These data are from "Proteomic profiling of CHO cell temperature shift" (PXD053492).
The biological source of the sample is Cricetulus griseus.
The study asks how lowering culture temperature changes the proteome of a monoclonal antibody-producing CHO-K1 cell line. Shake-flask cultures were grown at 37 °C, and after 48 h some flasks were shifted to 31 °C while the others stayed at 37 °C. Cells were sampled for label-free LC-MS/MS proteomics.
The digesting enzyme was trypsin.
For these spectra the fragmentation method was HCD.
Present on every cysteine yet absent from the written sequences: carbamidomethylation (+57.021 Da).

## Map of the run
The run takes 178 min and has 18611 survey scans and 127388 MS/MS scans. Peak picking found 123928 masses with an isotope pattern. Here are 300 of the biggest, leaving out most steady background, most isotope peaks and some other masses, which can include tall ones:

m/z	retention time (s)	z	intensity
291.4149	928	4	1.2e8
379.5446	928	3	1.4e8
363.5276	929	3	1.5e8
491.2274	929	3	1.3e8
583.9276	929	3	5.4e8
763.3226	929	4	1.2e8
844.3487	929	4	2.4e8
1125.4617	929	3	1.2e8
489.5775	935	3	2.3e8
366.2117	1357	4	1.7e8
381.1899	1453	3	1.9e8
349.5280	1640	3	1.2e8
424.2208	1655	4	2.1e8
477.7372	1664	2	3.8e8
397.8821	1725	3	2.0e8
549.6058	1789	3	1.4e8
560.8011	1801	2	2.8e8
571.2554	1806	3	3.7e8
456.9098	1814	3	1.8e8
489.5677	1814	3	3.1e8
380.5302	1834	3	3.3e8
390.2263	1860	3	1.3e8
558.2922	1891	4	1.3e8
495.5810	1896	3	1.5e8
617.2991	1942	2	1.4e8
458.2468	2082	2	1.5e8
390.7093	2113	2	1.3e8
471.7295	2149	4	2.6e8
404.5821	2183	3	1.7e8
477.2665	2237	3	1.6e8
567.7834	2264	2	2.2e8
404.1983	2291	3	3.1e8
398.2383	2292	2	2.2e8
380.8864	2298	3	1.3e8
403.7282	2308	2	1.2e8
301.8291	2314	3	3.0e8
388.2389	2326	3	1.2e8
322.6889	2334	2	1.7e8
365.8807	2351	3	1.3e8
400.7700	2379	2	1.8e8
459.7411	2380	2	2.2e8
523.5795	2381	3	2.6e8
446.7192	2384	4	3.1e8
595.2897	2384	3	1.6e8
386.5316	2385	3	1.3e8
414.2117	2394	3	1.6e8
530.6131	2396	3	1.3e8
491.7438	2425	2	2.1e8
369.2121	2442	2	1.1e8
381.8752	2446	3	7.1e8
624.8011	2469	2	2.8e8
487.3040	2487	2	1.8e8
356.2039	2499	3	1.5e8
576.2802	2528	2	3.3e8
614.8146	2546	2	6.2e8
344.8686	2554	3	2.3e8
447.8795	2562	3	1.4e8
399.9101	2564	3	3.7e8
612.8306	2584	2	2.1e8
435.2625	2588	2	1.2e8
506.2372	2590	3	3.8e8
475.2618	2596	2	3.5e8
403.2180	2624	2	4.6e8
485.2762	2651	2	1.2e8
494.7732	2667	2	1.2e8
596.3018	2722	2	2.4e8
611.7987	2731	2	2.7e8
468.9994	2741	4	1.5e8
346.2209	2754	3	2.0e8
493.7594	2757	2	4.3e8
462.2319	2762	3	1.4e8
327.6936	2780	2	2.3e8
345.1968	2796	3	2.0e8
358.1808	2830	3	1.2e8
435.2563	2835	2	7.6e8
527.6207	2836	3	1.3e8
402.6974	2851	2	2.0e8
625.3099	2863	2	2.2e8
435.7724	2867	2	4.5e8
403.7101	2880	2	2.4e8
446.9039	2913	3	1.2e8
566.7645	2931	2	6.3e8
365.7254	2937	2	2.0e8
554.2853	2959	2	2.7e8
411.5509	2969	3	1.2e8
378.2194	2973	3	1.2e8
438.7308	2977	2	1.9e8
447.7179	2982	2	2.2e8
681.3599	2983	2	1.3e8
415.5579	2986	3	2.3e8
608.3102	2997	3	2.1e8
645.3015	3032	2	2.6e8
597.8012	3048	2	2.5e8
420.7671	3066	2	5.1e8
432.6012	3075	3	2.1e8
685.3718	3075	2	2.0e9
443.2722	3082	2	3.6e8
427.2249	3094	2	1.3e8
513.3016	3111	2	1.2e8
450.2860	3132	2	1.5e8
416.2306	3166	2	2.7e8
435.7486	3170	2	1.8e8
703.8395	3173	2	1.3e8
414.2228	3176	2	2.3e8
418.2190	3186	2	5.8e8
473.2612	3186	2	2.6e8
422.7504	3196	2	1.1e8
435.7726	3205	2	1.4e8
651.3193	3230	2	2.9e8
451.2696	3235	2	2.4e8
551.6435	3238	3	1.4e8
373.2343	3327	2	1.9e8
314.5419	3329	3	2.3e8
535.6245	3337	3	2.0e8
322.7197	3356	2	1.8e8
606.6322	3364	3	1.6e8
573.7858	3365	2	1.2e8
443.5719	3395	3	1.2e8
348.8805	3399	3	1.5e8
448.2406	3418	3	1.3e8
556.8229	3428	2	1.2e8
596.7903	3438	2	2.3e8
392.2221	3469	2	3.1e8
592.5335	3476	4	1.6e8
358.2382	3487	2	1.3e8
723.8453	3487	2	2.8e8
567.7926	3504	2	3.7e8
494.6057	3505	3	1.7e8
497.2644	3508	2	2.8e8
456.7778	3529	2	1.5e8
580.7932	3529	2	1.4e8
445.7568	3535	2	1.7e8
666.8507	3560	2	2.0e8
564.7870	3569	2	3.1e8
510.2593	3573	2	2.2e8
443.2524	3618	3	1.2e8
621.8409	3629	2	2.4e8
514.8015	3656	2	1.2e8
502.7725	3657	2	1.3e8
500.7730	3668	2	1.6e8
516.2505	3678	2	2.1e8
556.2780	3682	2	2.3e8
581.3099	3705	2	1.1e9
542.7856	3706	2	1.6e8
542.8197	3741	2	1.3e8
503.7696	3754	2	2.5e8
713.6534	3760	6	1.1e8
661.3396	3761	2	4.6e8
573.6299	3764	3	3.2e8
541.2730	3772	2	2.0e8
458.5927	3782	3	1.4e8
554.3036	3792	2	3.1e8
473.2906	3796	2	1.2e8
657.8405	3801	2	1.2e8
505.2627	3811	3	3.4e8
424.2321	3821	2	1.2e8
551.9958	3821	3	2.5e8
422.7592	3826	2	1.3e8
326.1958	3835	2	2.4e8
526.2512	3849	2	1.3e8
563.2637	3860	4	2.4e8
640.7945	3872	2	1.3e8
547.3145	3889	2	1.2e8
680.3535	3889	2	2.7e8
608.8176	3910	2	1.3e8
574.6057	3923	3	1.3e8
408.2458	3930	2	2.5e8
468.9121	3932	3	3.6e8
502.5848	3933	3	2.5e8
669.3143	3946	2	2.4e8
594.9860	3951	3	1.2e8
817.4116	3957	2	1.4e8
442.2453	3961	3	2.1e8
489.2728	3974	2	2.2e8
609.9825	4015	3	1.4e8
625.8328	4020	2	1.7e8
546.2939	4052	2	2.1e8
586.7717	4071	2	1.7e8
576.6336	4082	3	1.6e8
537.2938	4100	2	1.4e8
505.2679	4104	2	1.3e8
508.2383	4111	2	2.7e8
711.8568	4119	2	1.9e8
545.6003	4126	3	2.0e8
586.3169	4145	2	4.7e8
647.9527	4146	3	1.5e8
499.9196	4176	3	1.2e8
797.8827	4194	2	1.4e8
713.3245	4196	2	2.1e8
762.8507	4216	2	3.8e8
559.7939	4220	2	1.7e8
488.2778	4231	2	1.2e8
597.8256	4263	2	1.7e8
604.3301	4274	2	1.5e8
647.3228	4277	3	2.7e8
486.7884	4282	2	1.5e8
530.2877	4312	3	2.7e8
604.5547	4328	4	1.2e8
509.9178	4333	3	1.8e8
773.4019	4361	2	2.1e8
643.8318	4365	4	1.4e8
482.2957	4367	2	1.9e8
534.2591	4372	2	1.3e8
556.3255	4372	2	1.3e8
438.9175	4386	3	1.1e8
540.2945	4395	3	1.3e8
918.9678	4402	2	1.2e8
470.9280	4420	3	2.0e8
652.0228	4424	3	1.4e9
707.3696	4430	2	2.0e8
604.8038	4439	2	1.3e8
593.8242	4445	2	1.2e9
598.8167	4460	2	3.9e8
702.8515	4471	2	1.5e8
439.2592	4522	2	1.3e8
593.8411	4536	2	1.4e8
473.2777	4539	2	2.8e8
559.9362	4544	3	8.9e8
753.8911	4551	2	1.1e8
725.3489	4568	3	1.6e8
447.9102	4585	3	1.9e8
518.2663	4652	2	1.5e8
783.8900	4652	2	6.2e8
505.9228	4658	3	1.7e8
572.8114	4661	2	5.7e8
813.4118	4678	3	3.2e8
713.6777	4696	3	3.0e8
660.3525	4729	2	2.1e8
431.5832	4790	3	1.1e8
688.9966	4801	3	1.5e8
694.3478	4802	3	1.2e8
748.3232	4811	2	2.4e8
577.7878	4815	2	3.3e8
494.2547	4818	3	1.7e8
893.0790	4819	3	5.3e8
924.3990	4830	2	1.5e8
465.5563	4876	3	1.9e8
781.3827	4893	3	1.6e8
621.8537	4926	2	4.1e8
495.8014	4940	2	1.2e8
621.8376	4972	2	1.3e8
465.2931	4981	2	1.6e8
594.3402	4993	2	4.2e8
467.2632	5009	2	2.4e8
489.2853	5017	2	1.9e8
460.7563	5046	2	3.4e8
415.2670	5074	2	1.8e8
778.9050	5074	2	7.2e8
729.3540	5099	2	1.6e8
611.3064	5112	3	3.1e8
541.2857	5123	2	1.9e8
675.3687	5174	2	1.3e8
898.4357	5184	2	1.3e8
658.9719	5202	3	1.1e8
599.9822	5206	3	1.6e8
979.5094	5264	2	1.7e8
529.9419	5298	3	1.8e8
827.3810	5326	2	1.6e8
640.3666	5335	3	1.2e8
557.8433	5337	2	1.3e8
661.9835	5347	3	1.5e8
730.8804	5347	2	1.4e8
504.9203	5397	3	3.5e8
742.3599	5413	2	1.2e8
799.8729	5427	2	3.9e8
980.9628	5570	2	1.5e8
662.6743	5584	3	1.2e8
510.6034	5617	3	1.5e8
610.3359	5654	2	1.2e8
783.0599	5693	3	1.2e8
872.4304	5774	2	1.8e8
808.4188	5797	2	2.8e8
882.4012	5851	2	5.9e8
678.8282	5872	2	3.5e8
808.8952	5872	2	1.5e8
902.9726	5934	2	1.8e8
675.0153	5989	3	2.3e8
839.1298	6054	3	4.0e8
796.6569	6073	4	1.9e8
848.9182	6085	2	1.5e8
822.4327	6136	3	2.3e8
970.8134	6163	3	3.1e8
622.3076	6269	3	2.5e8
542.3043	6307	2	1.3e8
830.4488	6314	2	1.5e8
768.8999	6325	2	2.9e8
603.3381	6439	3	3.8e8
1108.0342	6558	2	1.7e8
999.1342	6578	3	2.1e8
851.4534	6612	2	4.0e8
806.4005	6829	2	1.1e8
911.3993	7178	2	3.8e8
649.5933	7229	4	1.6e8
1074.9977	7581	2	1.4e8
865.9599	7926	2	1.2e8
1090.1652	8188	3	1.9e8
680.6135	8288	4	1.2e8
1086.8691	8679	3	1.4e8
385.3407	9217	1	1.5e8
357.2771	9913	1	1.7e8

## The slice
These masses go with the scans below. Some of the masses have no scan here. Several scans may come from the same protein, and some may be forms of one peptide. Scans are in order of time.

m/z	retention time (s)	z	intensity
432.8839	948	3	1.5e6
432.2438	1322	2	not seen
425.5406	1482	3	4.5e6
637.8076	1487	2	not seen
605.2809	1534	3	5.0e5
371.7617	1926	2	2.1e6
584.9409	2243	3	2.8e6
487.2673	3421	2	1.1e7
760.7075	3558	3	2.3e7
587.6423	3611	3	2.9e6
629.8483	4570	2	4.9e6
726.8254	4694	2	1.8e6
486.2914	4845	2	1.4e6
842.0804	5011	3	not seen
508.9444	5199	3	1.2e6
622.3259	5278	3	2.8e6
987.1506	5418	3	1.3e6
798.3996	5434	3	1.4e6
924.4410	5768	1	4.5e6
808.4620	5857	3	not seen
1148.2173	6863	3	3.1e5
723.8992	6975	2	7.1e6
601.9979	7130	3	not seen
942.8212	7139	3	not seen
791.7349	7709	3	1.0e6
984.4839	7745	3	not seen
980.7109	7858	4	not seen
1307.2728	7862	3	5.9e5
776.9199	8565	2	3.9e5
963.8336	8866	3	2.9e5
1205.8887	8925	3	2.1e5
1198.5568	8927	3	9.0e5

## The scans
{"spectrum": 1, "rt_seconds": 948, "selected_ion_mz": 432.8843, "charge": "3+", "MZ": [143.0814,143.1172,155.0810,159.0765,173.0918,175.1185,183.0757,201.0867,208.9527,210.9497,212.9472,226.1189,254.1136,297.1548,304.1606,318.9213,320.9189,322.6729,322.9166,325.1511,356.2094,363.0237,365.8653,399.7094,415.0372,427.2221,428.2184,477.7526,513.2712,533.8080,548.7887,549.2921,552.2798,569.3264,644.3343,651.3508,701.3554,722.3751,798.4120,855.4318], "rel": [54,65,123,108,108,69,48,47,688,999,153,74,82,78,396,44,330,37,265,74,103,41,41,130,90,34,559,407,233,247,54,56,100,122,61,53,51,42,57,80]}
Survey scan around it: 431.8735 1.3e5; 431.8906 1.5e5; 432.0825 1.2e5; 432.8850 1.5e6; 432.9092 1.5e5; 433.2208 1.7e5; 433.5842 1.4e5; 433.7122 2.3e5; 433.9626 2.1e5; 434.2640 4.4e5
Leading candidate: EAAAVGPGPKDER (very likely)
Source protein: Symplekin (Sympk, A0A9J7JRV5)
Assigned peaks: 175.1185 y1, 304.1606 y2, 644.3343 y5, 322.6729 y5^2, 701.3554 y6, 798.4120 y7, 399.7094 y7^2, 855.4318 y8, 428.2184 y8^2, 477.7526 y9^2, 513.2712 y10^2, 548.7887 y11^2, 201.0867 b2, 183.0757 b2-18, 254.1136 b3-18, 325.1511 b4-18, 173.0918 a2, 549.2921 y11^2 isotope

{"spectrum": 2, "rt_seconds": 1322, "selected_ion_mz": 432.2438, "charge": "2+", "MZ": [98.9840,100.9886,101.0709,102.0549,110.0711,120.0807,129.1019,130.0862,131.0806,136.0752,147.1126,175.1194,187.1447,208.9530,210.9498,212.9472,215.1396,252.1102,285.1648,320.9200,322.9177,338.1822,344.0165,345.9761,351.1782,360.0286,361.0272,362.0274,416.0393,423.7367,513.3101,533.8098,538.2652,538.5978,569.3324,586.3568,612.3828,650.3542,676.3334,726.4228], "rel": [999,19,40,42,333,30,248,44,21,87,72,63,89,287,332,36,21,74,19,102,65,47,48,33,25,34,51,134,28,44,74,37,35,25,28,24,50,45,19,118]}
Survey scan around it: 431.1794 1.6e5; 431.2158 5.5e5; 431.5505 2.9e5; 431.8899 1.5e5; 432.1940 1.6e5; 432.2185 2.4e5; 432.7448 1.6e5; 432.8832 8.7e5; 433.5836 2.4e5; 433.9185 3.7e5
Leading candidate: HNVPQIR (very likely)
Source protein: E3 ubiquitin-protein ligase listerin (Ltn1, A0A8C2MX58)
Assigned peaks: 175.1194 y1, 513.3101 y4, 612.3828 y5, 726.4228 y6, 252.1102 b2, 351.1782 b3, 423.7367 p-17^2, 101.0709 imm. Q, 110.0711 imm. H

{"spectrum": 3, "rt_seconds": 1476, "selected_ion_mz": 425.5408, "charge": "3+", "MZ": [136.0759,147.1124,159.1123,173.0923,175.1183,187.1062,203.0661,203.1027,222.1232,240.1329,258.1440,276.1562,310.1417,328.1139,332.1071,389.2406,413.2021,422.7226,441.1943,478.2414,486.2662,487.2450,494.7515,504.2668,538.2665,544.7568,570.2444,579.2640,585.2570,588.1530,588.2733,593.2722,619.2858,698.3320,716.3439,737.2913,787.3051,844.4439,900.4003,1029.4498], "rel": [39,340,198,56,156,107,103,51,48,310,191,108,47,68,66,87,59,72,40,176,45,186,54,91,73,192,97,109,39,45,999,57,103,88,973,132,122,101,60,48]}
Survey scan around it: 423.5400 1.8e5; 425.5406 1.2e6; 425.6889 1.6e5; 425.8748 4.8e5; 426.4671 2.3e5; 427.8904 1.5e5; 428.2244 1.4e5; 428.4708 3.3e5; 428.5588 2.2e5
Leading candidate: VSDEKPDDIEK (near certain)
Source protein: Large ribosomal subunit protein uL1m (LOC100760353, A0A9J7EZS7)
Assigned peaks: 147.1124 y1, 276.1562 y2, 389.2406 y3, 504.2668 y4, 619.2858 y5, 716.3439 y6, 844.4439 y7, 422.7226 y7^2, 487.2450 y8^2, 544.7568 y9^2, 588.2733 y10^2, 187.1062 b2, 258.1440 y2-18, 698.3320 y6-18, 478.2414 y8-18^2, 579.2640 y10-18^2, 159.1123 a2, 203.0661 int. SD, 328.1139 int. PDD, 332.1071 int. SDE, 441.1943 int. PDDI

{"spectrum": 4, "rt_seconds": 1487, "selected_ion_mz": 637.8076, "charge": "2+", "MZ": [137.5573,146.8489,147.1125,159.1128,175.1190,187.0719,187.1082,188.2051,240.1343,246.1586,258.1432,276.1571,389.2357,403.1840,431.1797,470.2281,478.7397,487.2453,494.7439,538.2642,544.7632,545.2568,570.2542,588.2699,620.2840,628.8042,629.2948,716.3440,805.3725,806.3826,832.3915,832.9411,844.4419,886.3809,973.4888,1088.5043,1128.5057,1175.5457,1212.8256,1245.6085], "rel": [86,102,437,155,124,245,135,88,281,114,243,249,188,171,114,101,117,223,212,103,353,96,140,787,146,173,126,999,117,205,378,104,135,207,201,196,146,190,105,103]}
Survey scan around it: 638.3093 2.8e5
Same neutral mass as scan 3, at another charge and at about the same time. Shared peaks include that scan's y1, y2, y3, y6, y7, y8^2, y9^2 and y10^2.
Leading candidate: VSDEKPDDIEK (near certain)
Source protein: Large ribosomal subunit protein uL1m (LOC100760353, A0A9J7EZS7)
Assigned peaks: 147.1125 y1, 276.1571 y2, 389.2357 y3, 716.3440 y6, 844.4419 y7, 973.4888 y8, 487.2453 y8^2, 1088.5043 y9, 544.7632 y9^2, 1175.5457 y10, 588.2699 y10^2, 187.1082 b2, 431.1797 b4, 886.3809 b8, 1128.5057 b10, 258.1432 y2-18, 478.7397 y8-17^2, 159.1128 a2, 403.1840 a4, 628.8042 p-18^2, 629.2948 p-17^2, 470.2281 int. DEKP

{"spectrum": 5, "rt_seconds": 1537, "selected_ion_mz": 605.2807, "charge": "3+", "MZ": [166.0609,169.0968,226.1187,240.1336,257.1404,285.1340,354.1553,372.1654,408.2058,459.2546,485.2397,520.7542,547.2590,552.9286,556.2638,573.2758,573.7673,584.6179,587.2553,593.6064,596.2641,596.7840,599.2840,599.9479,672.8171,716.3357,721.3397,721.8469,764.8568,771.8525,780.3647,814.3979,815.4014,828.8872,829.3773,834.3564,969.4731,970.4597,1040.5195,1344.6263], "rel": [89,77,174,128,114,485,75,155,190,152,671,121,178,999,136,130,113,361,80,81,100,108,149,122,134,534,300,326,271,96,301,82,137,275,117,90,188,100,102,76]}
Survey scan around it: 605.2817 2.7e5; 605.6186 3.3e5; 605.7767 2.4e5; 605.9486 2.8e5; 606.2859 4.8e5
Leading candidate: FHSPPDKDEAETPSQK at M+1 (likely)
Source protein: DNA repair protein XRCC1 (XRCC1, O54935), if the peptide is right
Assigned peaks: 459.2546 y4, 1344.6263 y12, 672.8171 y12^2, 721.3397 y13^2, 764.8568 y14^2, 285.1340 b2, 372.1654 b3, 354.1553 b3-18, 257.1404 a2, 721.8469 y13^2 isotope

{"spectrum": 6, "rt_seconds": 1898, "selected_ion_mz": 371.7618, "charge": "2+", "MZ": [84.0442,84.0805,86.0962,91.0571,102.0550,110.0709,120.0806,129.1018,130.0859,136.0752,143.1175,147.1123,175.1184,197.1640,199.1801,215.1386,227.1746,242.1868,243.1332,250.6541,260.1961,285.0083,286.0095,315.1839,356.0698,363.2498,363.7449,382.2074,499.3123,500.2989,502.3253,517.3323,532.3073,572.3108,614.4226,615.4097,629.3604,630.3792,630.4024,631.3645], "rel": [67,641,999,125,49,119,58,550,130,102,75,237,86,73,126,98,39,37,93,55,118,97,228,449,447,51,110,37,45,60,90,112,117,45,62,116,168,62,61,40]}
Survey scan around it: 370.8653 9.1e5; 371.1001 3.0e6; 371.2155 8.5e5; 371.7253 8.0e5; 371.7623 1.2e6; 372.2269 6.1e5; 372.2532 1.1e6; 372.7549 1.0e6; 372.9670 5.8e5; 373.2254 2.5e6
Leading candidate: LGAKIIK (long shot); KLAVAIK (long shot)
Different peptides fit this precursor.
Assigned peaks, taking the likeliest candidate: 147.1123 y1, 260.1961 y2, 129.1018 y1-18, 130.0859 y1-17, 242.1868 y2-18, 143.1175 a2, 363.2498 p-17^2, 84.0805 imm. K-17, 86.0962 imm. L/I

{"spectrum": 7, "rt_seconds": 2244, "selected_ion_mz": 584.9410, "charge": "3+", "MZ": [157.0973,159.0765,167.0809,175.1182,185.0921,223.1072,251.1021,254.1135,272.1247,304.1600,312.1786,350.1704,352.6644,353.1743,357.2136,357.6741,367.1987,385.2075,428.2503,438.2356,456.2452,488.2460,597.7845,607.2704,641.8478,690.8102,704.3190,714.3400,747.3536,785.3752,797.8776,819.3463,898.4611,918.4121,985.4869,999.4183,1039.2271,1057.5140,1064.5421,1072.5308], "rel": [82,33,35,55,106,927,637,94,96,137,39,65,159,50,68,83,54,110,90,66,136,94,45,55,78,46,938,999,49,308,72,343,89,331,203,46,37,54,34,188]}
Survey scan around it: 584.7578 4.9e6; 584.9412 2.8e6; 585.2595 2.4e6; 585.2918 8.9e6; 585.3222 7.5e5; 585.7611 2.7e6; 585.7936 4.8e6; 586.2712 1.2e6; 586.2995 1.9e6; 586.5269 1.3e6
Leading candidate: ASTLDAHEEASSIEHR (very likely)
Source protein: Serine/threonine-protein phosphatase 4 regulatory subunit 1 (A0A8C2LFM3)
Assigned peaks: 175.1182 y1, 312.1786 y2, 597.7845 y10^2, 690.8102 y12^2, 747.3536 y13^2, 797.8776 y14^2, 159.0765 b2

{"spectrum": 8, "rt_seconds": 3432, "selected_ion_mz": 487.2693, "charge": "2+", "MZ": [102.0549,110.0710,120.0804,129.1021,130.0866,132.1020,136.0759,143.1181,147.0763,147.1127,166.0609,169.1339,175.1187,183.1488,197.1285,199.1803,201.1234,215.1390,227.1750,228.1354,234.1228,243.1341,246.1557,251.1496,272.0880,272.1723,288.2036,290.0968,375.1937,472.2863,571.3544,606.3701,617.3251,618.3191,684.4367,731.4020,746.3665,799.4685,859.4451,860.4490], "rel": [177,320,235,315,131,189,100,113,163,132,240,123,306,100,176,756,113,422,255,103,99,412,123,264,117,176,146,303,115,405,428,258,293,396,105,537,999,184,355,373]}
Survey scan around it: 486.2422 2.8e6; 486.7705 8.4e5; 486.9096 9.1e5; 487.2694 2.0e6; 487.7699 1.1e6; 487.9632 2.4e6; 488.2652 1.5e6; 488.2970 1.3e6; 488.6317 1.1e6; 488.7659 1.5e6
Leading candidate: SSDLVSPLR (near certain)
Source protein: E3 ubiquitin-protein ligase listerin (Ltn1, A0A8C2MX58)
Assigned peaks: 175.1187 y1, 288.2036 y2, 472.2863 y4, 571.3544 y5, 684.4367 y6, 799.4685 y7, 290.0968 b3, 228.1354 y4-17^2, 272.0880 b3-18, 147.0763 a2

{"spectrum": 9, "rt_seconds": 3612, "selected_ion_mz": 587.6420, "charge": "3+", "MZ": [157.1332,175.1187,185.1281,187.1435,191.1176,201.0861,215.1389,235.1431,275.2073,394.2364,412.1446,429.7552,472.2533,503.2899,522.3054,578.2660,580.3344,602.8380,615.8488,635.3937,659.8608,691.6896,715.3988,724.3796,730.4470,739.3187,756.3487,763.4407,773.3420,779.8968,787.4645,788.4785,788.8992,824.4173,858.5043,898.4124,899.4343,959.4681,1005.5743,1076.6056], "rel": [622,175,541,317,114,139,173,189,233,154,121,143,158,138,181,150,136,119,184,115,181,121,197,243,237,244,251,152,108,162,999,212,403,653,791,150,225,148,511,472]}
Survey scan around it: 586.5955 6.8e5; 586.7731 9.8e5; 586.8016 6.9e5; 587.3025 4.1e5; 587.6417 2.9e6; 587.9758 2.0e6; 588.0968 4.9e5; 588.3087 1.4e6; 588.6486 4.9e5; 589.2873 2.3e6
Leading candidate: IAEENGAAFAGGADLVKK (near certain)
Source protein: Large ribosomal subunit protein uL1m (LOC100760353, A0A9J7EZS7)
Assigned peaks: 275.2073 y2, 730.4470 y7, 787.4645 y8, 394.2364 y8^2, 858.5043 y9, 429.7552 y9^2, 1005.5743 y10, 503.2899 y10^2, 1076.6056 y11, 602.8380 y13^2, 659.8608 y14^2, 724.3796 y15^2, 788.8992 y16^2, 824.4173 y17^2, 185.1281 b2, 756.3487 b8, 779.8968 y16-18^2, 739.3187 b8-17, 157.1332 a2, 201.0861 int. AE

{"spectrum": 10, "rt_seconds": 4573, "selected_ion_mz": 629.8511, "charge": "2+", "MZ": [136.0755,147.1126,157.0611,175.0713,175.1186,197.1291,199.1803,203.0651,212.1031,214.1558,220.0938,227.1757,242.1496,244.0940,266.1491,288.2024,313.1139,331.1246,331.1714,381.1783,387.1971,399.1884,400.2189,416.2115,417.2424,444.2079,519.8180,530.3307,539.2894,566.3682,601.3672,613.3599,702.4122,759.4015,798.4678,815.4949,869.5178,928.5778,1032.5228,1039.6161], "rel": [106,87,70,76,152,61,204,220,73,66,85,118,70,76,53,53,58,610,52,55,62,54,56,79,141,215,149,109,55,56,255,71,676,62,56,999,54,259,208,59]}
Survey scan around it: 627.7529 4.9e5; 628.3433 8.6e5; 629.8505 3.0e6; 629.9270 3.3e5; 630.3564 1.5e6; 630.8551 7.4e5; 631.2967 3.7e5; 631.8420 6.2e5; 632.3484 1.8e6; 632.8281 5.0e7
Leading candidate: SDQILTAINGVK (near certain)
Source protein: Polyribonucleotide nucleotidyltransferase 1, mitochondrial (Pnpt1, A0A8C2LVM9)
Assigned peaks: 147.1126 y1, 417.2424 y4, 530.3307 y5, 601.3672 y6, 702.4122 y7, 815.4949 y8, 928.5778 y9, 203.0651 b2, 331.1246 b3, 444.2079 b4, 400.2189 y4-17, 798.4678 y8-17, 1039.6161 y10-17, 519.8180 y10-18^2, 313.1139 b3-18, 539.2894 b5-18, 175.0713 a2, 416.2115 a4, 199.1803 int. IL-28, 214.1558 int. QI-28, 227.1757 int. IL, 242.1496 int. QI, 244.0940 int. DQ

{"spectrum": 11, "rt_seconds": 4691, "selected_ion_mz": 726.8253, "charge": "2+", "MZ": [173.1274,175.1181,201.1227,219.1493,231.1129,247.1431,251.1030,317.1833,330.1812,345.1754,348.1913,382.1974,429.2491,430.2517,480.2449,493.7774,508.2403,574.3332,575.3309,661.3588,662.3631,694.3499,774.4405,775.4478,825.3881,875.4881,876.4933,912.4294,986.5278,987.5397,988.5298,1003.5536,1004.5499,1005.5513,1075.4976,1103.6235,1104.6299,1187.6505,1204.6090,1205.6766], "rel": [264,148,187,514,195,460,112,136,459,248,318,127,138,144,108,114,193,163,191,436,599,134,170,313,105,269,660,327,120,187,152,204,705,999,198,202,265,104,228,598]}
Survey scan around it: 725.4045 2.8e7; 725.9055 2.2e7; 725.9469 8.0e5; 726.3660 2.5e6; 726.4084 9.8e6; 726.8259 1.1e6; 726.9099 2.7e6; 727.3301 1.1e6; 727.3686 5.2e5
Leading candidate: FTEYSMTSSIMR (very likely)
Source protein: Protein LTV1 homolog (Ltv1, A0A9J7FHW2)
Assigned peaks: 175.1181 y1, 694.3499 y6, 825.3881 y7, 912.4294 y8, 1075.4976 y9, 231.1129 b2-18
Likely also present: FVTVQTISGTGALR [z=2] - 247.1431 b2, 348.1913 b3, 661.3588 y7, 774.4405 y8, 875.4881 y9, 1003.5536 y10

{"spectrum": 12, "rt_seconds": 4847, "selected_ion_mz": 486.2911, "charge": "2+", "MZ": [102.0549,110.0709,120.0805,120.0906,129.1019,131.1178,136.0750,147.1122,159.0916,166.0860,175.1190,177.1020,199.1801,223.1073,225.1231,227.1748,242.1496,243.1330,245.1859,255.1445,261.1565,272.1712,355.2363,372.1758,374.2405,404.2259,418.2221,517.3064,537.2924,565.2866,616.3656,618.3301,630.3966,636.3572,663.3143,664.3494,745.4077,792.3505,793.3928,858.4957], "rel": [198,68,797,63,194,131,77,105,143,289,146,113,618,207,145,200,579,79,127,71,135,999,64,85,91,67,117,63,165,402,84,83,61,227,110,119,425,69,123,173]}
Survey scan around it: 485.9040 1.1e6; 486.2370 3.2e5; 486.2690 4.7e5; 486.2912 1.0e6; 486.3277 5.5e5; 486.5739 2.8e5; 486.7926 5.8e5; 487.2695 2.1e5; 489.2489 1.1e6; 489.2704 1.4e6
Leading candidate: LLEELLNK (near certain)
Source protein: Exocyst complex component 2 (Exoc2, G3GWX0)
Assigned peaks: 147.1122 y1, 261.1565 y2, 374.2405 y3, 616.3656 y5, 745.4077 y6, 858.4957 y7, 227.1748 b2, 129.1019 y1-18, 199.1801 a2, 372.1758 int. LEE, 102.0549 imm. E
Likely also present: RGFGFVEFEDPR [z=3] - 175.1190 y1, 272.1712 y2, 418.2221 b4, 565.2866 b5, 792.3505 y6, 793.3928 b7

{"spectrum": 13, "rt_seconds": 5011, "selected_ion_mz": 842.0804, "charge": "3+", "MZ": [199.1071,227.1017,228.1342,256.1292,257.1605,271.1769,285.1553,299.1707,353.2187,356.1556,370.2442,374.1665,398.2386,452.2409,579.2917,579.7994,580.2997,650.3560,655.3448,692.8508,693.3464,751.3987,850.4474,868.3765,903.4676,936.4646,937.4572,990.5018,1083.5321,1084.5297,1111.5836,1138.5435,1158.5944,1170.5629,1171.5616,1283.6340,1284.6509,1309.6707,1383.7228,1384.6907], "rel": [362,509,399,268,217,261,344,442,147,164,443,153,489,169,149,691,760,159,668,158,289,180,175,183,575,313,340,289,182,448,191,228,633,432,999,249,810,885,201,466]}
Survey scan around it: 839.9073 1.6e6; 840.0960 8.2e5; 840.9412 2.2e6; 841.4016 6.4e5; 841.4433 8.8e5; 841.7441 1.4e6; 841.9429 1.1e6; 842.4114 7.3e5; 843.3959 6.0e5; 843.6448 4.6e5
Leading candidate: LSPENTGDAPGVPEPASPNITMATR at M+2 (toss-up)
Source protein: Serine/threonine-protein phosphatase 4 regulatory subunit 1 (A0A8C2LFM3), if the peptide is right
Assigned peaks: 579.2917 y5, 903.4676 y8, 452.2409 y8^2, 990.5018 y9, 1158.5944 y11, 579.7994 y11^2, 1384.6907 y13, 692.8508 y13^2, 1138.5435 b12, 868.3765 b9-17, 256.1292 int. PAS, 580.2997 y11^2 isotope, 693.3464 y13^2 isotope

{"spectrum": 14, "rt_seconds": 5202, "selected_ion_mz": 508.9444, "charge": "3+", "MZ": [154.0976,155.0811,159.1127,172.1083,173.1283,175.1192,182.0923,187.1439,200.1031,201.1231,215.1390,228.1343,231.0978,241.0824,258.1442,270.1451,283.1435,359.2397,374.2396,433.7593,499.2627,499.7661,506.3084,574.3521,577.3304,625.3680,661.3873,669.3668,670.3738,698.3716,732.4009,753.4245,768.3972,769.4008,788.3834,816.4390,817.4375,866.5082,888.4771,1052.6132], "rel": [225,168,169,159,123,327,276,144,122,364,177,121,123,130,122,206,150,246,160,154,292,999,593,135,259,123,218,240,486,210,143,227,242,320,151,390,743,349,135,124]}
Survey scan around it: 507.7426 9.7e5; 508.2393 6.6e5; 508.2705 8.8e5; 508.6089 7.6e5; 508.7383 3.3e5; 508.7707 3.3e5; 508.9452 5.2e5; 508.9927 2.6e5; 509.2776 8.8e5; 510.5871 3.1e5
Leading candidate: EEITSVLQDHLLK (near certain)
Source protein: E3 ubiquitin-protein ligase listerin (Ltn1, A0A8C2MX58)
Assigned peaks: 187.1439 y3^2, 625.3680 y5, 753.4245 y6, 866.5082 y7, 433.7593 y7^2, 1052.6132 y9, 577.3304 y10^2, 241.0824 b2-18, 231.0978 a2

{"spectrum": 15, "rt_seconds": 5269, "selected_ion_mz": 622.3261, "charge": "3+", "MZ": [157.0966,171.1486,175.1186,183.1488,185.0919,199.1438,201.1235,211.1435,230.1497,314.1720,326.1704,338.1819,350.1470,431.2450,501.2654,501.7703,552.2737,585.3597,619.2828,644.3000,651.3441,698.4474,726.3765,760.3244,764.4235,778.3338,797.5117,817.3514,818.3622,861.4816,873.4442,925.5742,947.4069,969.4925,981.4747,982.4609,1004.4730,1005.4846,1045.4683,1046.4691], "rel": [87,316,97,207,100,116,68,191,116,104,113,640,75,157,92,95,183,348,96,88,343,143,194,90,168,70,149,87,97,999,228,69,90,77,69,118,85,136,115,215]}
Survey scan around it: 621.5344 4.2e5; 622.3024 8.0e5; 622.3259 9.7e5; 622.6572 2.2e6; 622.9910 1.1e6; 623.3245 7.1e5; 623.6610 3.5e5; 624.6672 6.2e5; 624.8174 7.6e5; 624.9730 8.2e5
Leading candidate: TKPSPSQFMPLVVDYR (near certain)
Source protein: Polyribonucleotide nucleotidyltransferase 1, mitochondrial (Pnpt1, A0A8C2LVM9)
Assigned peaks: 175.1186 y1, 338.1819 y2, 552.2737 y4, 651.3441 y5, 764.4235 y6, 861.4816 y7, 431.2450 y7^2, 230.1497 b2, 726.3765 b7, 873.4442 b8, 157.0966 int. PS-28, 171.1486 int. VV-28, 183.1488 int. PL-28, 185.0919 int. PS, 199.1438 int. VV, 211.1435 int. PL, 314.1720 int. VVD, 644.3000 int. PSPSQF

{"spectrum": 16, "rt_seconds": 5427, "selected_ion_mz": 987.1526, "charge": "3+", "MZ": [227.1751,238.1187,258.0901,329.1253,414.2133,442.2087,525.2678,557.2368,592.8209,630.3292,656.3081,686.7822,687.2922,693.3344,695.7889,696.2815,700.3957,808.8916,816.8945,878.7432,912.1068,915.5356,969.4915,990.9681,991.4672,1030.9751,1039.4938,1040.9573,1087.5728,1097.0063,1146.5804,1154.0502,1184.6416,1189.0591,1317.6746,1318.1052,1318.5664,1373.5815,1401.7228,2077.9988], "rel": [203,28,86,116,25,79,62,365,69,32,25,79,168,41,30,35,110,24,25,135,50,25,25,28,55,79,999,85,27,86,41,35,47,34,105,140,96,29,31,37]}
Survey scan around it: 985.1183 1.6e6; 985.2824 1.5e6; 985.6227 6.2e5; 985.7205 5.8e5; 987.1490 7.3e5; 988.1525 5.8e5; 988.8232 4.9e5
Leading candidate: LLVPCALDPPNSNCYVCASKPEVTVR (very likely)
Source protein: SUMO-activating enzyme subunit 2 (Uba2, A0A8C2QCQ7)
Assigned peaks: 700.3957 y6, 915.5356 y8, 1146.5804 y10, 990.9681 y17^2, 2077.9988 y18, 1039.4938 y18^2, 1097.0063 y19^2, 1189.0591 y21^2, 878.7432 y23^3, 227.1751 b2, 1030.9751 y18-17^2, 258.0901 int. PC, 329.1253 int. PCA, 442.2087 int. PCAL, 557.2368 int. PCALD, 991.4672 y17^2 isotope

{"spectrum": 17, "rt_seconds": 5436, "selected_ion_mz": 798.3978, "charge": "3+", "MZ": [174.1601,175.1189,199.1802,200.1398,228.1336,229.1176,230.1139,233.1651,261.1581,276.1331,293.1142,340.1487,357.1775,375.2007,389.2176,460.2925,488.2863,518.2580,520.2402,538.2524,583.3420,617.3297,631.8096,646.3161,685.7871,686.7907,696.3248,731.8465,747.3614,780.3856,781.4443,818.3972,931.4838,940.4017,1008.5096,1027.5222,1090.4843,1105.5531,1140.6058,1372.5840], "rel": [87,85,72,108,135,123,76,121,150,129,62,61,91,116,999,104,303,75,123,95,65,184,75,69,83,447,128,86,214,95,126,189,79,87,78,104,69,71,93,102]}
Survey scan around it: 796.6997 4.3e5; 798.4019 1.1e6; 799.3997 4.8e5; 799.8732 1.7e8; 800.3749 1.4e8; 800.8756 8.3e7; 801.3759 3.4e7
Leading candidate: SPQSLGHAAAAAAEEALATSSPEAR (very likely)
Source protein: Symplekin (Sympk, A0A9J7JRV5)
Assigned peaks: 175.1189 y1, 375.2007 y3, 646.3161 y6, 747.3614 y7, 818.3972 y8, 931.4838 y9, 631.8096 b14^2, 696.3248 b15^2, 731.8465 b16^2

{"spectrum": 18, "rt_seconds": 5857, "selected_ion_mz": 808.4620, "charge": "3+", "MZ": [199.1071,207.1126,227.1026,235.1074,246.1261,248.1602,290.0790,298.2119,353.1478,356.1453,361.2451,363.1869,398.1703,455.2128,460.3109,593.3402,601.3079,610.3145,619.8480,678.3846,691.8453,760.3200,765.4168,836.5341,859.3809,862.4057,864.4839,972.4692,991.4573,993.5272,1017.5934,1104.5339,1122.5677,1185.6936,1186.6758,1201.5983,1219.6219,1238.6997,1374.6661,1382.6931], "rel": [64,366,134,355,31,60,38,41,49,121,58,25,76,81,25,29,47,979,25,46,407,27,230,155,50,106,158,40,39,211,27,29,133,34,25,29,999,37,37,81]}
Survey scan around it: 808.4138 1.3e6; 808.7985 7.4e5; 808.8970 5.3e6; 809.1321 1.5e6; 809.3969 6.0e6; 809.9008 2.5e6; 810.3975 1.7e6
Leading candidate: LKPPGVGVPTAPAPSSMPLVLPAAR (toss-up)
Source protein: Symplekin (Sympk, A0A9J7JRV5), if the peptide is right
Assigned peaks: 836.5341 y8, 1238.6997 y12, 619.8480 y12^2, 1185.6936 b13
Likely also present: SFYPEEVSSMVLTK [z=2] - 235.1074 b2, 248.1602 y2, 361.2451 y3, 398.1703 b3, 460.3109 y4, 678.3846 y6, 765.4168 y7, 864.4839 y8, 993.5272 y9, 1122.5677 y10, 1219.6219 y11

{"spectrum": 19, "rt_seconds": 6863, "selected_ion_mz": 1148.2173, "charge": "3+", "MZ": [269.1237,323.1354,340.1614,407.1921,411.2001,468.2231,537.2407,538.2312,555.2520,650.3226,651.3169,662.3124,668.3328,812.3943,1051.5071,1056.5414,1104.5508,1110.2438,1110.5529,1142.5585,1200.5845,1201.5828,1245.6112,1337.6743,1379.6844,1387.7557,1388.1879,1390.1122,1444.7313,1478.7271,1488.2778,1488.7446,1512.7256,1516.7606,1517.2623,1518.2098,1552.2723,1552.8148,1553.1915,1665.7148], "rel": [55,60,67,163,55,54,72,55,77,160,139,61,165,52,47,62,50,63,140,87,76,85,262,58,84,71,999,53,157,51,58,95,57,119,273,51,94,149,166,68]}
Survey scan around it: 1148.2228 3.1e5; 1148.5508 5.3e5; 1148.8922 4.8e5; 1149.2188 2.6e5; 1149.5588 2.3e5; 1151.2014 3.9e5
Leading candidate: NPGAAGSLPSTPPSAEEEEDELYRQSLEIISR (toss-up)
Source protein: Induced myeloid leukemia cell differentiation protein Mcl-1 homolog (Mcl1, A0A8C2MG79), if the peptide is right
Assigned peaks: 1245.6112 y21^2, 1388.1879 y24^2, 1444.7313 y25^2, 1516.7606 y27^2, 1552.2723 y28^2, 269.1237 b3, 340.1614 b4, 411.2001 b5, 468.2231 b6, 555.2520 b7, 668.3328 b8, 1379.6844 y24-17^2, 323.1354 b4-17, 537.2407 b7-18, 538.2312 b7-17, 650.3226 b8-18, 651.3169 b8-17, 1142.5585 p-17^3, 1517.2623 y27^2 isotope

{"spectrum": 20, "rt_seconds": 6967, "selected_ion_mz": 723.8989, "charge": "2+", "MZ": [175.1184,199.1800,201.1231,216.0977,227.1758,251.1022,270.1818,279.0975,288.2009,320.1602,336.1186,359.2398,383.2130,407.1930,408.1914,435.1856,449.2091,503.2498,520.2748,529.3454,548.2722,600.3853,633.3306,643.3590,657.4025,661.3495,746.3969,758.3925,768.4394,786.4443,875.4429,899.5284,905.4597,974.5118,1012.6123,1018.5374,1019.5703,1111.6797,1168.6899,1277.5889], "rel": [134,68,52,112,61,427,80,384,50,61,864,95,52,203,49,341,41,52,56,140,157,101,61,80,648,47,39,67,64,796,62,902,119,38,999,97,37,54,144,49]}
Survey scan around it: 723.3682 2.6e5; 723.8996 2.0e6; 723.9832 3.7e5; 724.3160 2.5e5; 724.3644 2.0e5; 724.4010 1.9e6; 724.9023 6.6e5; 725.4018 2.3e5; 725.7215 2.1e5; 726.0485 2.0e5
Leading candidate: DYGVLLEGAGIALR (near certain)
Source protein: Thioredoxin-dependent peroxide reductase, mitochondrial (Prdx3, G3H7R4)
Assigned peaks: 175.1184 y1, 288.2009 y2, 359.2398 y3, 529.3454 y5, 600.3853 y6, 657.4025 y7, 786.4443 y8, 899.5284 y9, 1012.6123 y10, 1111.6797 y11, 1168.6899 y12, 279.0975 b2, 336.1186 b3, 435.1856 b4, 548.2722 b5, 661.3495 b6, 768.4394 y8-18, 251.1022 a2, 407.1930 a4, 520.2748 a5, 199.1800 int. LL-28, 227.1758 int. LL, 270.1818 int. GVL, 320.1602 int. YGV

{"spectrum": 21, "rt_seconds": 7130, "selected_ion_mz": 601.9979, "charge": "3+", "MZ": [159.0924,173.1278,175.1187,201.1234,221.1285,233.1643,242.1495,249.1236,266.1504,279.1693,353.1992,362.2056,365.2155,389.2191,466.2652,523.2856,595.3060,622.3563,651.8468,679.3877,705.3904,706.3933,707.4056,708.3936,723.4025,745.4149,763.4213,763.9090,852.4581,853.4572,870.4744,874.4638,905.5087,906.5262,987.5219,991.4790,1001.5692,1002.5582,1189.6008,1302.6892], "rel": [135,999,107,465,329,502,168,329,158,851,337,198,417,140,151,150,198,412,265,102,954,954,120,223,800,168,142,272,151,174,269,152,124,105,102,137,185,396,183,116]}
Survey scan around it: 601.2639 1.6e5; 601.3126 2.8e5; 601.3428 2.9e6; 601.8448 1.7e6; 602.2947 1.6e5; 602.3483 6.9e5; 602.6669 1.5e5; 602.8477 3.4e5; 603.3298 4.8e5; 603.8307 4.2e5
Leading candidate: FLQLLSDLEELEAKR (very likely)
Source protein: Vacuolar ATPase assembly protein VMA22 (Ccdc115, G3HXE0)
Assigned peaks: 175.1187 y1, 745.4149 y6, 874.4638 y7, 1189.6008 y10, 595.3060 y10^2, 1302.6892 y11, 651.8468 y11^2, 708.3936 y12^2, 389.2191 b3, 763.4213 y13-18^2, 763.9090 y13-17^2, 233.1643 a2

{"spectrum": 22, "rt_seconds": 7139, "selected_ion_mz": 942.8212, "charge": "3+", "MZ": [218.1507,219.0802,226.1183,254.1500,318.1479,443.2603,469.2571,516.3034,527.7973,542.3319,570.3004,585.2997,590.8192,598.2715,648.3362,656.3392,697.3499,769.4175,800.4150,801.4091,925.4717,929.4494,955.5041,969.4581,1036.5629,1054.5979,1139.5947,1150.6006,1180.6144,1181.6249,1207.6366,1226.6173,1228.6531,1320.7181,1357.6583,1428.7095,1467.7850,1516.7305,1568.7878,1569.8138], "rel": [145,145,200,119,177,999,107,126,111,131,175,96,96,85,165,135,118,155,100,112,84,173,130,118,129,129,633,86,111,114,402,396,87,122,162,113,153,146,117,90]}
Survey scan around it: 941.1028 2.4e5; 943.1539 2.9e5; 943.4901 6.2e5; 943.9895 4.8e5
Leading candidate: LSAQGQAISVVGSLSAMSPLEEEVPQAK (near certain)
Source protein: Symplekin (Sympk, A0A9J7JRV5)
Assigned peaks: 218.1507 y2, 443.2603 y4, 542.3319 y5, 800.4150 y7, 929.4494 y8, 1139.5947 y10, 570.3004 y10^2, 1226.6173 y11, 1357.6583 y12, 1428.7095 y13, 585.2997 b6, 656.3392 b7, 769.4175 b8, 955.5041 b10, 1054.5979 b11, 254.1500 b3-18, 1036.5629 b11-18, 1180.6144 b13-18, 1181.6249 b13-17, 219.0802 int. MS, 226.1183 int. PQ, 598.2715 int. PLEEE

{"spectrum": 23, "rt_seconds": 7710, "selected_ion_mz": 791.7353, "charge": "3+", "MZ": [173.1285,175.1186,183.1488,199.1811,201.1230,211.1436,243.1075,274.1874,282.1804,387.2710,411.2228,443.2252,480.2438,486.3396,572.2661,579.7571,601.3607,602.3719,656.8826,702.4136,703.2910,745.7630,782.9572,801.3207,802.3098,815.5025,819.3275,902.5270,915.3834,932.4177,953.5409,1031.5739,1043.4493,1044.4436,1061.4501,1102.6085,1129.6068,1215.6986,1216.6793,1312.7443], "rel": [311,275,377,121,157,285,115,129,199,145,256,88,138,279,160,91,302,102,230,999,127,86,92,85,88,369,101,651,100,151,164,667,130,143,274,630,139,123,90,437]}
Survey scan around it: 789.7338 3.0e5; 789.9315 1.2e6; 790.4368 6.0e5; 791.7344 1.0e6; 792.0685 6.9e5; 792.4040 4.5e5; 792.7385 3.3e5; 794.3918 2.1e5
Leading candidate: SINQESCIEPLAESITDVLVR (near certain)
Source protein: Induced myeloid leukemia cell differentiation protein Mcl-1 homolog (Mcl1, A0A8C2MG79)
Assigned peaks: 175.1186 y1, 274.1874 y2, 387.2710 y3, 486.3396 y4, 601.3607 y5, 702.4136 y6, 815.5025 y7, 902.5270 y8, 1031.5739 y9, 1102.6085 y10, 1215.6986 y11, 1312.7443 y12, 656.8826 y12^2, 201.1230 b2, 443.2252 b4, 572.2661 b5, 819.3275 b7, 932.4177 b8, 1061.4501 b9, 801.3207 b7-18, 802.3098 b7-17, 915.3834 b8-17, 1043.4493 b9-18, 173.1285 a2, 183.1488 int. PL-28, 211.1436 int. PL, 243.1075 int. NQ, 282.1804 int. PLA, 411.2228 int. EPLA, 1044.4436 b9-18 isotope

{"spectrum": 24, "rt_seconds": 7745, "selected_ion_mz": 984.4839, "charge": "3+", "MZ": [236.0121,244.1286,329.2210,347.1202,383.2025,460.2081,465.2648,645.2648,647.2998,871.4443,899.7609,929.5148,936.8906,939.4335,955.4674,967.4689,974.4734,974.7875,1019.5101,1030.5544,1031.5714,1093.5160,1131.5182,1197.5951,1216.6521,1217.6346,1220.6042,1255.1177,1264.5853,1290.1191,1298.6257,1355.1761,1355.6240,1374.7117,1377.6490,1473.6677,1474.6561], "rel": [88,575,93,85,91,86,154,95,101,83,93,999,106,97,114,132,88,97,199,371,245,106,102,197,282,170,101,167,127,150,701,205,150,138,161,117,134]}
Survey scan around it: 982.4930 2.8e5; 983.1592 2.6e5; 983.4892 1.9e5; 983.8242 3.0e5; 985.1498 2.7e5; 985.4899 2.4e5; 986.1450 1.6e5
Leading candidate: unknown

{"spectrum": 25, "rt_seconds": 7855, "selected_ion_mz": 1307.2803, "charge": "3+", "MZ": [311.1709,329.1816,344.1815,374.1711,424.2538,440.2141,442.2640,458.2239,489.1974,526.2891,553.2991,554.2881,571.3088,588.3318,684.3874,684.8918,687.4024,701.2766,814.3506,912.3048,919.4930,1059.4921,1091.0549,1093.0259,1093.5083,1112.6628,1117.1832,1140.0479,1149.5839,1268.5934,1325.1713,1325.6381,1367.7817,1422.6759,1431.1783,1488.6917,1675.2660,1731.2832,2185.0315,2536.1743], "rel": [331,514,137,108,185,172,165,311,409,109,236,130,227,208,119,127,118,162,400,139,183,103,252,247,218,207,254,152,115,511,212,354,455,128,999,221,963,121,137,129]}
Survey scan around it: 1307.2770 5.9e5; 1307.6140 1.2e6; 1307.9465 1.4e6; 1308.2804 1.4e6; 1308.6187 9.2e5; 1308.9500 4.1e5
Leading candidate: LNTLEPFEDPDLPTNELDESEKEDMVTMVLQEAK (very likely)
Source protein: Protein LTV1 homolog (Ltv1, A0A9J7FHW2)
Assigned peaks: 588.3318 y5, 687.4024 y6, 919.4930 y8, 1149.5839 y10, 2536.1743 y22, 1268.5934 y22^2, 1431.1783 y25^2, 1488.6917 y26^2, 1675.2660 y29^2, 329.1816 b3, 442.2640 b4, 571.3088 b5, 1059.4921 b9, 458.2239 y4-17, 1422.6759 y25-17^2, 1731.2832 y30-17^2, 311.1709 b3-18, 424.2538 b4-18, 553.2991 b5-18, 554.2881 b5-17, 344.1815 int. TLE, 374.1711 int. EPF, 489.1974 int. PFED, 701.2766 int. PFEDPD

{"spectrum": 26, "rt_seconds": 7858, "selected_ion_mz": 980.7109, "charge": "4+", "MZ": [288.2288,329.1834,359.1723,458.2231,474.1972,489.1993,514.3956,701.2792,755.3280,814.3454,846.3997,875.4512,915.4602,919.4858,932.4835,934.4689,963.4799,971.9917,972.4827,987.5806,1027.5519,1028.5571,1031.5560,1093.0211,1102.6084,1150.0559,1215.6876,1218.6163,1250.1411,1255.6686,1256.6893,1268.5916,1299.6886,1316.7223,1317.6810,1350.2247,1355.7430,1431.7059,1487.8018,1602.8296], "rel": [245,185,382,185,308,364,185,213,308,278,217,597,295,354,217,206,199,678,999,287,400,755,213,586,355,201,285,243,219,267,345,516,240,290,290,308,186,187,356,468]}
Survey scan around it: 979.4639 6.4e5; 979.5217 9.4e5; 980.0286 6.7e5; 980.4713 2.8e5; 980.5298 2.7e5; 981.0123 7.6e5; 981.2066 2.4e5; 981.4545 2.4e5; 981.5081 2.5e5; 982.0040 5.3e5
Same neutral mass as scan 25, at another charge and at about the same time. Shared peaks include that scan's b3, y8 and y22^2.
Leading candidate: LNTLEPFEDPDLPTNELDESEKEDMVTMVLQEAK (toss-up)
Source protein: Protein LTV1 homolog (Ltv1, A0A9J7FHW2), if the peptide is right
Assigned peaks: 919.4858 y8, 1268.5916 y22^2, 329.1834 b3, 458.2231 y4-17

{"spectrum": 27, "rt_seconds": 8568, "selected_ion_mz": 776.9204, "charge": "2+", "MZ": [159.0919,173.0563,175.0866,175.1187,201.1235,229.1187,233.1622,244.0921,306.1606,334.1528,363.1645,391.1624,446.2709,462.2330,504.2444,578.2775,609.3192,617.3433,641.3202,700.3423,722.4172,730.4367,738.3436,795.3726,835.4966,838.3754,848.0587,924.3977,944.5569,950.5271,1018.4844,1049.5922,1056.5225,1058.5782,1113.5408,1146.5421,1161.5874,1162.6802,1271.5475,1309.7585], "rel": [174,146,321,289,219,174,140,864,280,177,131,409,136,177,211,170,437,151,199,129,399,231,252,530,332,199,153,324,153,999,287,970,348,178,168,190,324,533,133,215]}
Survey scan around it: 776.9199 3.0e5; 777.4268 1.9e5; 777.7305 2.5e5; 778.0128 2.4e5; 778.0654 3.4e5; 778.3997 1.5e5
Leading candidate: DGAFLVDILYSALR (near certain)
Source protein: E3 ubiquitin-protein ligase listerin (Ltn1, A0A8C2MX58)
Assigned peaks: 175.1187 y1, 446.2709 y4, 722.4172 y6, 835.4966 y7, 950.5271 y8, 1049.5922 y9, 1162.6802 y10, 1309.7585 y11, 173.0563 b2, 244.0921 b3, 391.1624 b4, 504.2444 b5, 363.1645 a4, 201.1235 int. DI-28, 229.1187 int. DI
Likely also present: AFVHWYVGEGMEEGEFSEAR [z=3] - 462.2330 y4, 641.3202 b5, 738.3436 y6, 924.3977 y8

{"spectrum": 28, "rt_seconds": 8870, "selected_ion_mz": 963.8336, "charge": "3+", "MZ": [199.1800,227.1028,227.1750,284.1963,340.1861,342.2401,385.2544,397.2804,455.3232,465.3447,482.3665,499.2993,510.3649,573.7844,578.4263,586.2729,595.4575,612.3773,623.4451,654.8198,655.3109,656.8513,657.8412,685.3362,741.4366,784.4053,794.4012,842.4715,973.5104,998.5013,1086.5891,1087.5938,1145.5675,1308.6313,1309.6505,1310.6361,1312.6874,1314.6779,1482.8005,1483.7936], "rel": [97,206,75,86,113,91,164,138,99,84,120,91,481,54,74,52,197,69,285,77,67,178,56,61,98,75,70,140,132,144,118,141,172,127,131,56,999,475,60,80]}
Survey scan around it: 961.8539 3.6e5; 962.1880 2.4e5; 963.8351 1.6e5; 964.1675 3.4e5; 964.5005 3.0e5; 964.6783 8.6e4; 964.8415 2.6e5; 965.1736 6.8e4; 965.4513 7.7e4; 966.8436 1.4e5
Leading candidate: ILDDEVVVDFYVAVPEIMTELNPLR (near certain)
Source protein: Large ribosomal subunit protein uL1m (LOC100760353, A0A9J7EZS7)
Assigned peaks: 385.2544 y3, 499.2993 y4, 612.3773 y5, 842.4715 y7, 973.5104 y8, 1086.5891 y9, 1312.6874 y11, 656.8513 y11^2, 1482.8005 y13, 227.1750 b2, 586.2729 b5, 685.3362 b6, 784.4053 b7, 998.5013 b9, 1145.5675 b10, 1308.6313 b11, 199.1800 a2, 227.1028 int. PE, 340.1861 int. PEI, 1087.5938 y9 isotope, 1483.7936 y13 isotope

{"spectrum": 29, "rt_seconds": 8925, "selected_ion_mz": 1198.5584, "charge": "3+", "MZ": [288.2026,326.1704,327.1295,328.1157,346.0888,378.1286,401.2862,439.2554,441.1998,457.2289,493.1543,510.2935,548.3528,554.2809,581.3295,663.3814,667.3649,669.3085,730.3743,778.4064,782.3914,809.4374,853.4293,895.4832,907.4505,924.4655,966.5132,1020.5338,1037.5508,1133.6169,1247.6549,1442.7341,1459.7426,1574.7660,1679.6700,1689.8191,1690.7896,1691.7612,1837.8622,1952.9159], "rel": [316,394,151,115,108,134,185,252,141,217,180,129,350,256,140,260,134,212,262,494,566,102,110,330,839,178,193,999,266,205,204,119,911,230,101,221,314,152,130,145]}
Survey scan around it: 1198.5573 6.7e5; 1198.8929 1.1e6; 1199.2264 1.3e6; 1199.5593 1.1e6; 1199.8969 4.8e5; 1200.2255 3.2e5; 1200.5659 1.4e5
Leading candidate: LDLDPDIIAALDDDFDFDDPDNLLEDDFILR (near certain)
Source protein: Protein LTV1 homolog (Ltv1, A0A9J7FHW2)
Assigned peaks: 288.2026 y2, 401.2862 y3, 548.3528 y4, 663.3814 y5, 778.4064 y6, 907.4505 y7, 1020.5338 y8, 1133.6169 y9, 1247.6549 y10, 1459.7426 y12, 730.3743 y12^2, 1574.7660 y13, 457.2289 b4, 554.2809 b5, 669.3085 b6, 782.3914 b7, 895.4832 b8, 966.5132 b9, 1037.5508 b10, 326.1704 int. LDP, 327.1295 int. PDN, 328.1157 int. DPD, 346.0888 int. DDD, 378.1286 int. DDF, 439.2554 int. PDII, 441.1998 int. DLDP, 493.1543 int. DDDF, 510.2935 int. PDIIA, 581.3295 int. PDIIAA

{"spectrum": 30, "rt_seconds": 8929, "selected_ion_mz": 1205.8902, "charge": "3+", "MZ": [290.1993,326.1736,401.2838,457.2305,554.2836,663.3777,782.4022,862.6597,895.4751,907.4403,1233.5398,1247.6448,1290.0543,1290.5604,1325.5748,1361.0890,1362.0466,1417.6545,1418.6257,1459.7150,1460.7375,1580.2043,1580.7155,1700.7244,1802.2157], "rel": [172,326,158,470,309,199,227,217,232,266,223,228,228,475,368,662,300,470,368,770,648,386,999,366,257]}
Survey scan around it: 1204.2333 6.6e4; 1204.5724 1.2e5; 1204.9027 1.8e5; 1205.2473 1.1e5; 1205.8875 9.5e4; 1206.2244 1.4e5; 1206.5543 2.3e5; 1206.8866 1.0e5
Leading candidate: LDLDPDIIAALDDDFDFDDPDNLLEDDFILR and a sodium ion in place of a proton (+21.982 Da), position not fixed by the fragments (toss-up)
Source protein: Protein LTV1 homolog (Ltv1, A0A9J7FHW2), if the peptide is right
Assigned peaks: 401.2838 y3, 663.3777 y5, 907.4403 y7, 1247.6448 y10, 1459.7150 y12, 1233.5398 y20^2, 1290.0543 y21^2, 1325.5748 y22^2, 1361.0890 y23^2, 1417.6545 y24^2, 1580.2043 y27^2, 457.2305 b4, 554.2836 b5, 782.4022 b7, 895.4751 b8, 1290.5604 y21^2 isotope, 1580.7155 y27^2 isotope

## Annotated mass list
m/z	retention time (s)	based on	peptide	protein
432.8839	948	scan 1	EAAAVGPGPKDER	Sympk
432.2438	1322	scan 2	HNVPQIR	Ltn1
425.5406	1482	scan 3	VSDEKPDDIEK	Large ribosomal subunit protein uL1m (A0A9J7EZS7)
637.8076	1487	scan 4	VSDEKPDDIEK	Large ribosomal subunit protein uL1m (A0A9J7EZS7)
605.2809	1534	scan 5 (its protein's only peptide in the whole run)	FHSPPDKDEAETPSQK at M+1 (uncertain)	XRCC1, if the peptide is right (rests on one peptide)
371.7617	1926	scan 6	LGAKIIK (only a guess)	-
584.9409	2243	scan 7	ASTLDAHEEASSIEHR	Serine/threonine-protein phosphatase 4 regulatory subunit 1 (A0A8C2LFM3)
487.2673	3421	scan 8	SSDLVSPLR	Ltn1
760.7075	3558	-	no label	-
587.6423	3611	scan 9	IAEENGAAFAGGADLVKK	Large ribosomal subunit protein uL1m (A0A9J7EZS7)
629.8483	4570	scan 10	SDQILTAINGVK	Pnpt1
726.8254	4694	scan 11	FTEYSMTSSIMR	Ltv1
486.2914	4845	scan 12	LLEELLNK	Exoc2
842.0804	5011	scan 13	LSPENTGDAPGVPEPASPNITMATR at M+2 (uncertain)	Serine/threonine-protein phosphatase 4 regulatory subunit 1 (A0A8C2LFM3), if the peptide is right
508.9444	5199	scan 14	EEITSVLQDHLLK	Ltn1
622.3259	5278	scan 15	TKPSPSQFMPLVVDYR	Pnpt1
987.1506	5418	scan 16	LLVPCALDPPNSNCYVCASKPEVTVR	Uba2
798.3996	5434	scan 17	SPQSLGHAAAAAAEEALATSSPEAR	Sympk
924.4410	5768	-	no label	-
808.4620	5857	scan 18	LKPPGVGVPTAPAPSSMPLVLPAAR (uncertain)	Sympk, if the peptide is right
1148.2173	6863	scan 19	NPGAAGSLPSTPPSAEEEEDELYRQSLEIISR (uncertain)	Mcl1, if the peptide is right
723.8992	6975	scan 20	DYGVLLEGAGIALR	Prdx3
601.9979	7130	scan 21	FLQLLSDLEELEAKR	Ccdc115
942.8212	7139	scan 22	LSAQGQAISVVGSLSAMSPLEEEVPQAK	Sympk
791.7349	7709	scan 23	SINQESCIEPLAESITDVLVR	Mcl1
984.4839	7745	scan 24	no label	-
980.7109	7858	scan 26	LNTLEPFEDPDLPTNELDESEKEDMVTMVLQEAK (uncertain)	Ltv1, if the peptide is right
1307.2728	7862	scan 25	LNTLEPFEDPDLPTNELDESEKEDMVTMVLQEAK	Ltv1
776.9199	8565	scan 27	DGAFLVDILYSALR	Ltn1
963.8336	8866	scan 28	ILDDEVVVDFYVAVPEIMTELNPLR	Large ribosomal subunit protein uL1m (A0A9J7EZS7)
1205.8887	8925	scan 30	LDLDPDIIAALDDDFDFDDPDNLLEDDFILR plus a sodium ion in place of a proton (+21.982 Da), site not determined (only a guess)	Ltv1, if the peptide is right
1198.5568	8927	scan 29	LDLDPDIIAALDDDFDFDDPDNLLEDDFILR	Ltv1

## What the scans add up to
- Scans 1, 17 and 22: 3 peptides of Symplekin (Sympk, A0A9J7JRV5). These scans cover residues 505-532 and 1250-1287 of its 1295 residues. Scan 18 may belong here too.
- Scans 2, 8, 14 and 27: 4 peptides of E3 ubiquitin-protein ligase listerin (Ltn1, A0A8C2MX58). These scans cover residues 219-231, 297-303, 612-620 and 711-724 of its 1798 residues.
- Scans 3, 4, 9 and 28: 3 peptides of Large ribosomal subunit protein uL1m (LOC100760353, A0A9J7EZS7). These scans cover residues 70-80 and 178-220 of its 330 residues.
- Scans 10 and 15: 2 peptides of Polyribonucleotide nucleotidyltransferase 1, mitochondrial (Pnpt1, A0A8C2LVM9). These scans cover residues 94-109 and 414-425 of its 790 residues.
- Scans 11, 25 and 29: 3 peptides of Protein LTV1 homolog (Ltv1, A0A9J7FHW2). These scans cover residues 135-165, 237-248 and 309-342 of its 471 residues. Scans 26 and 30 may belong here too.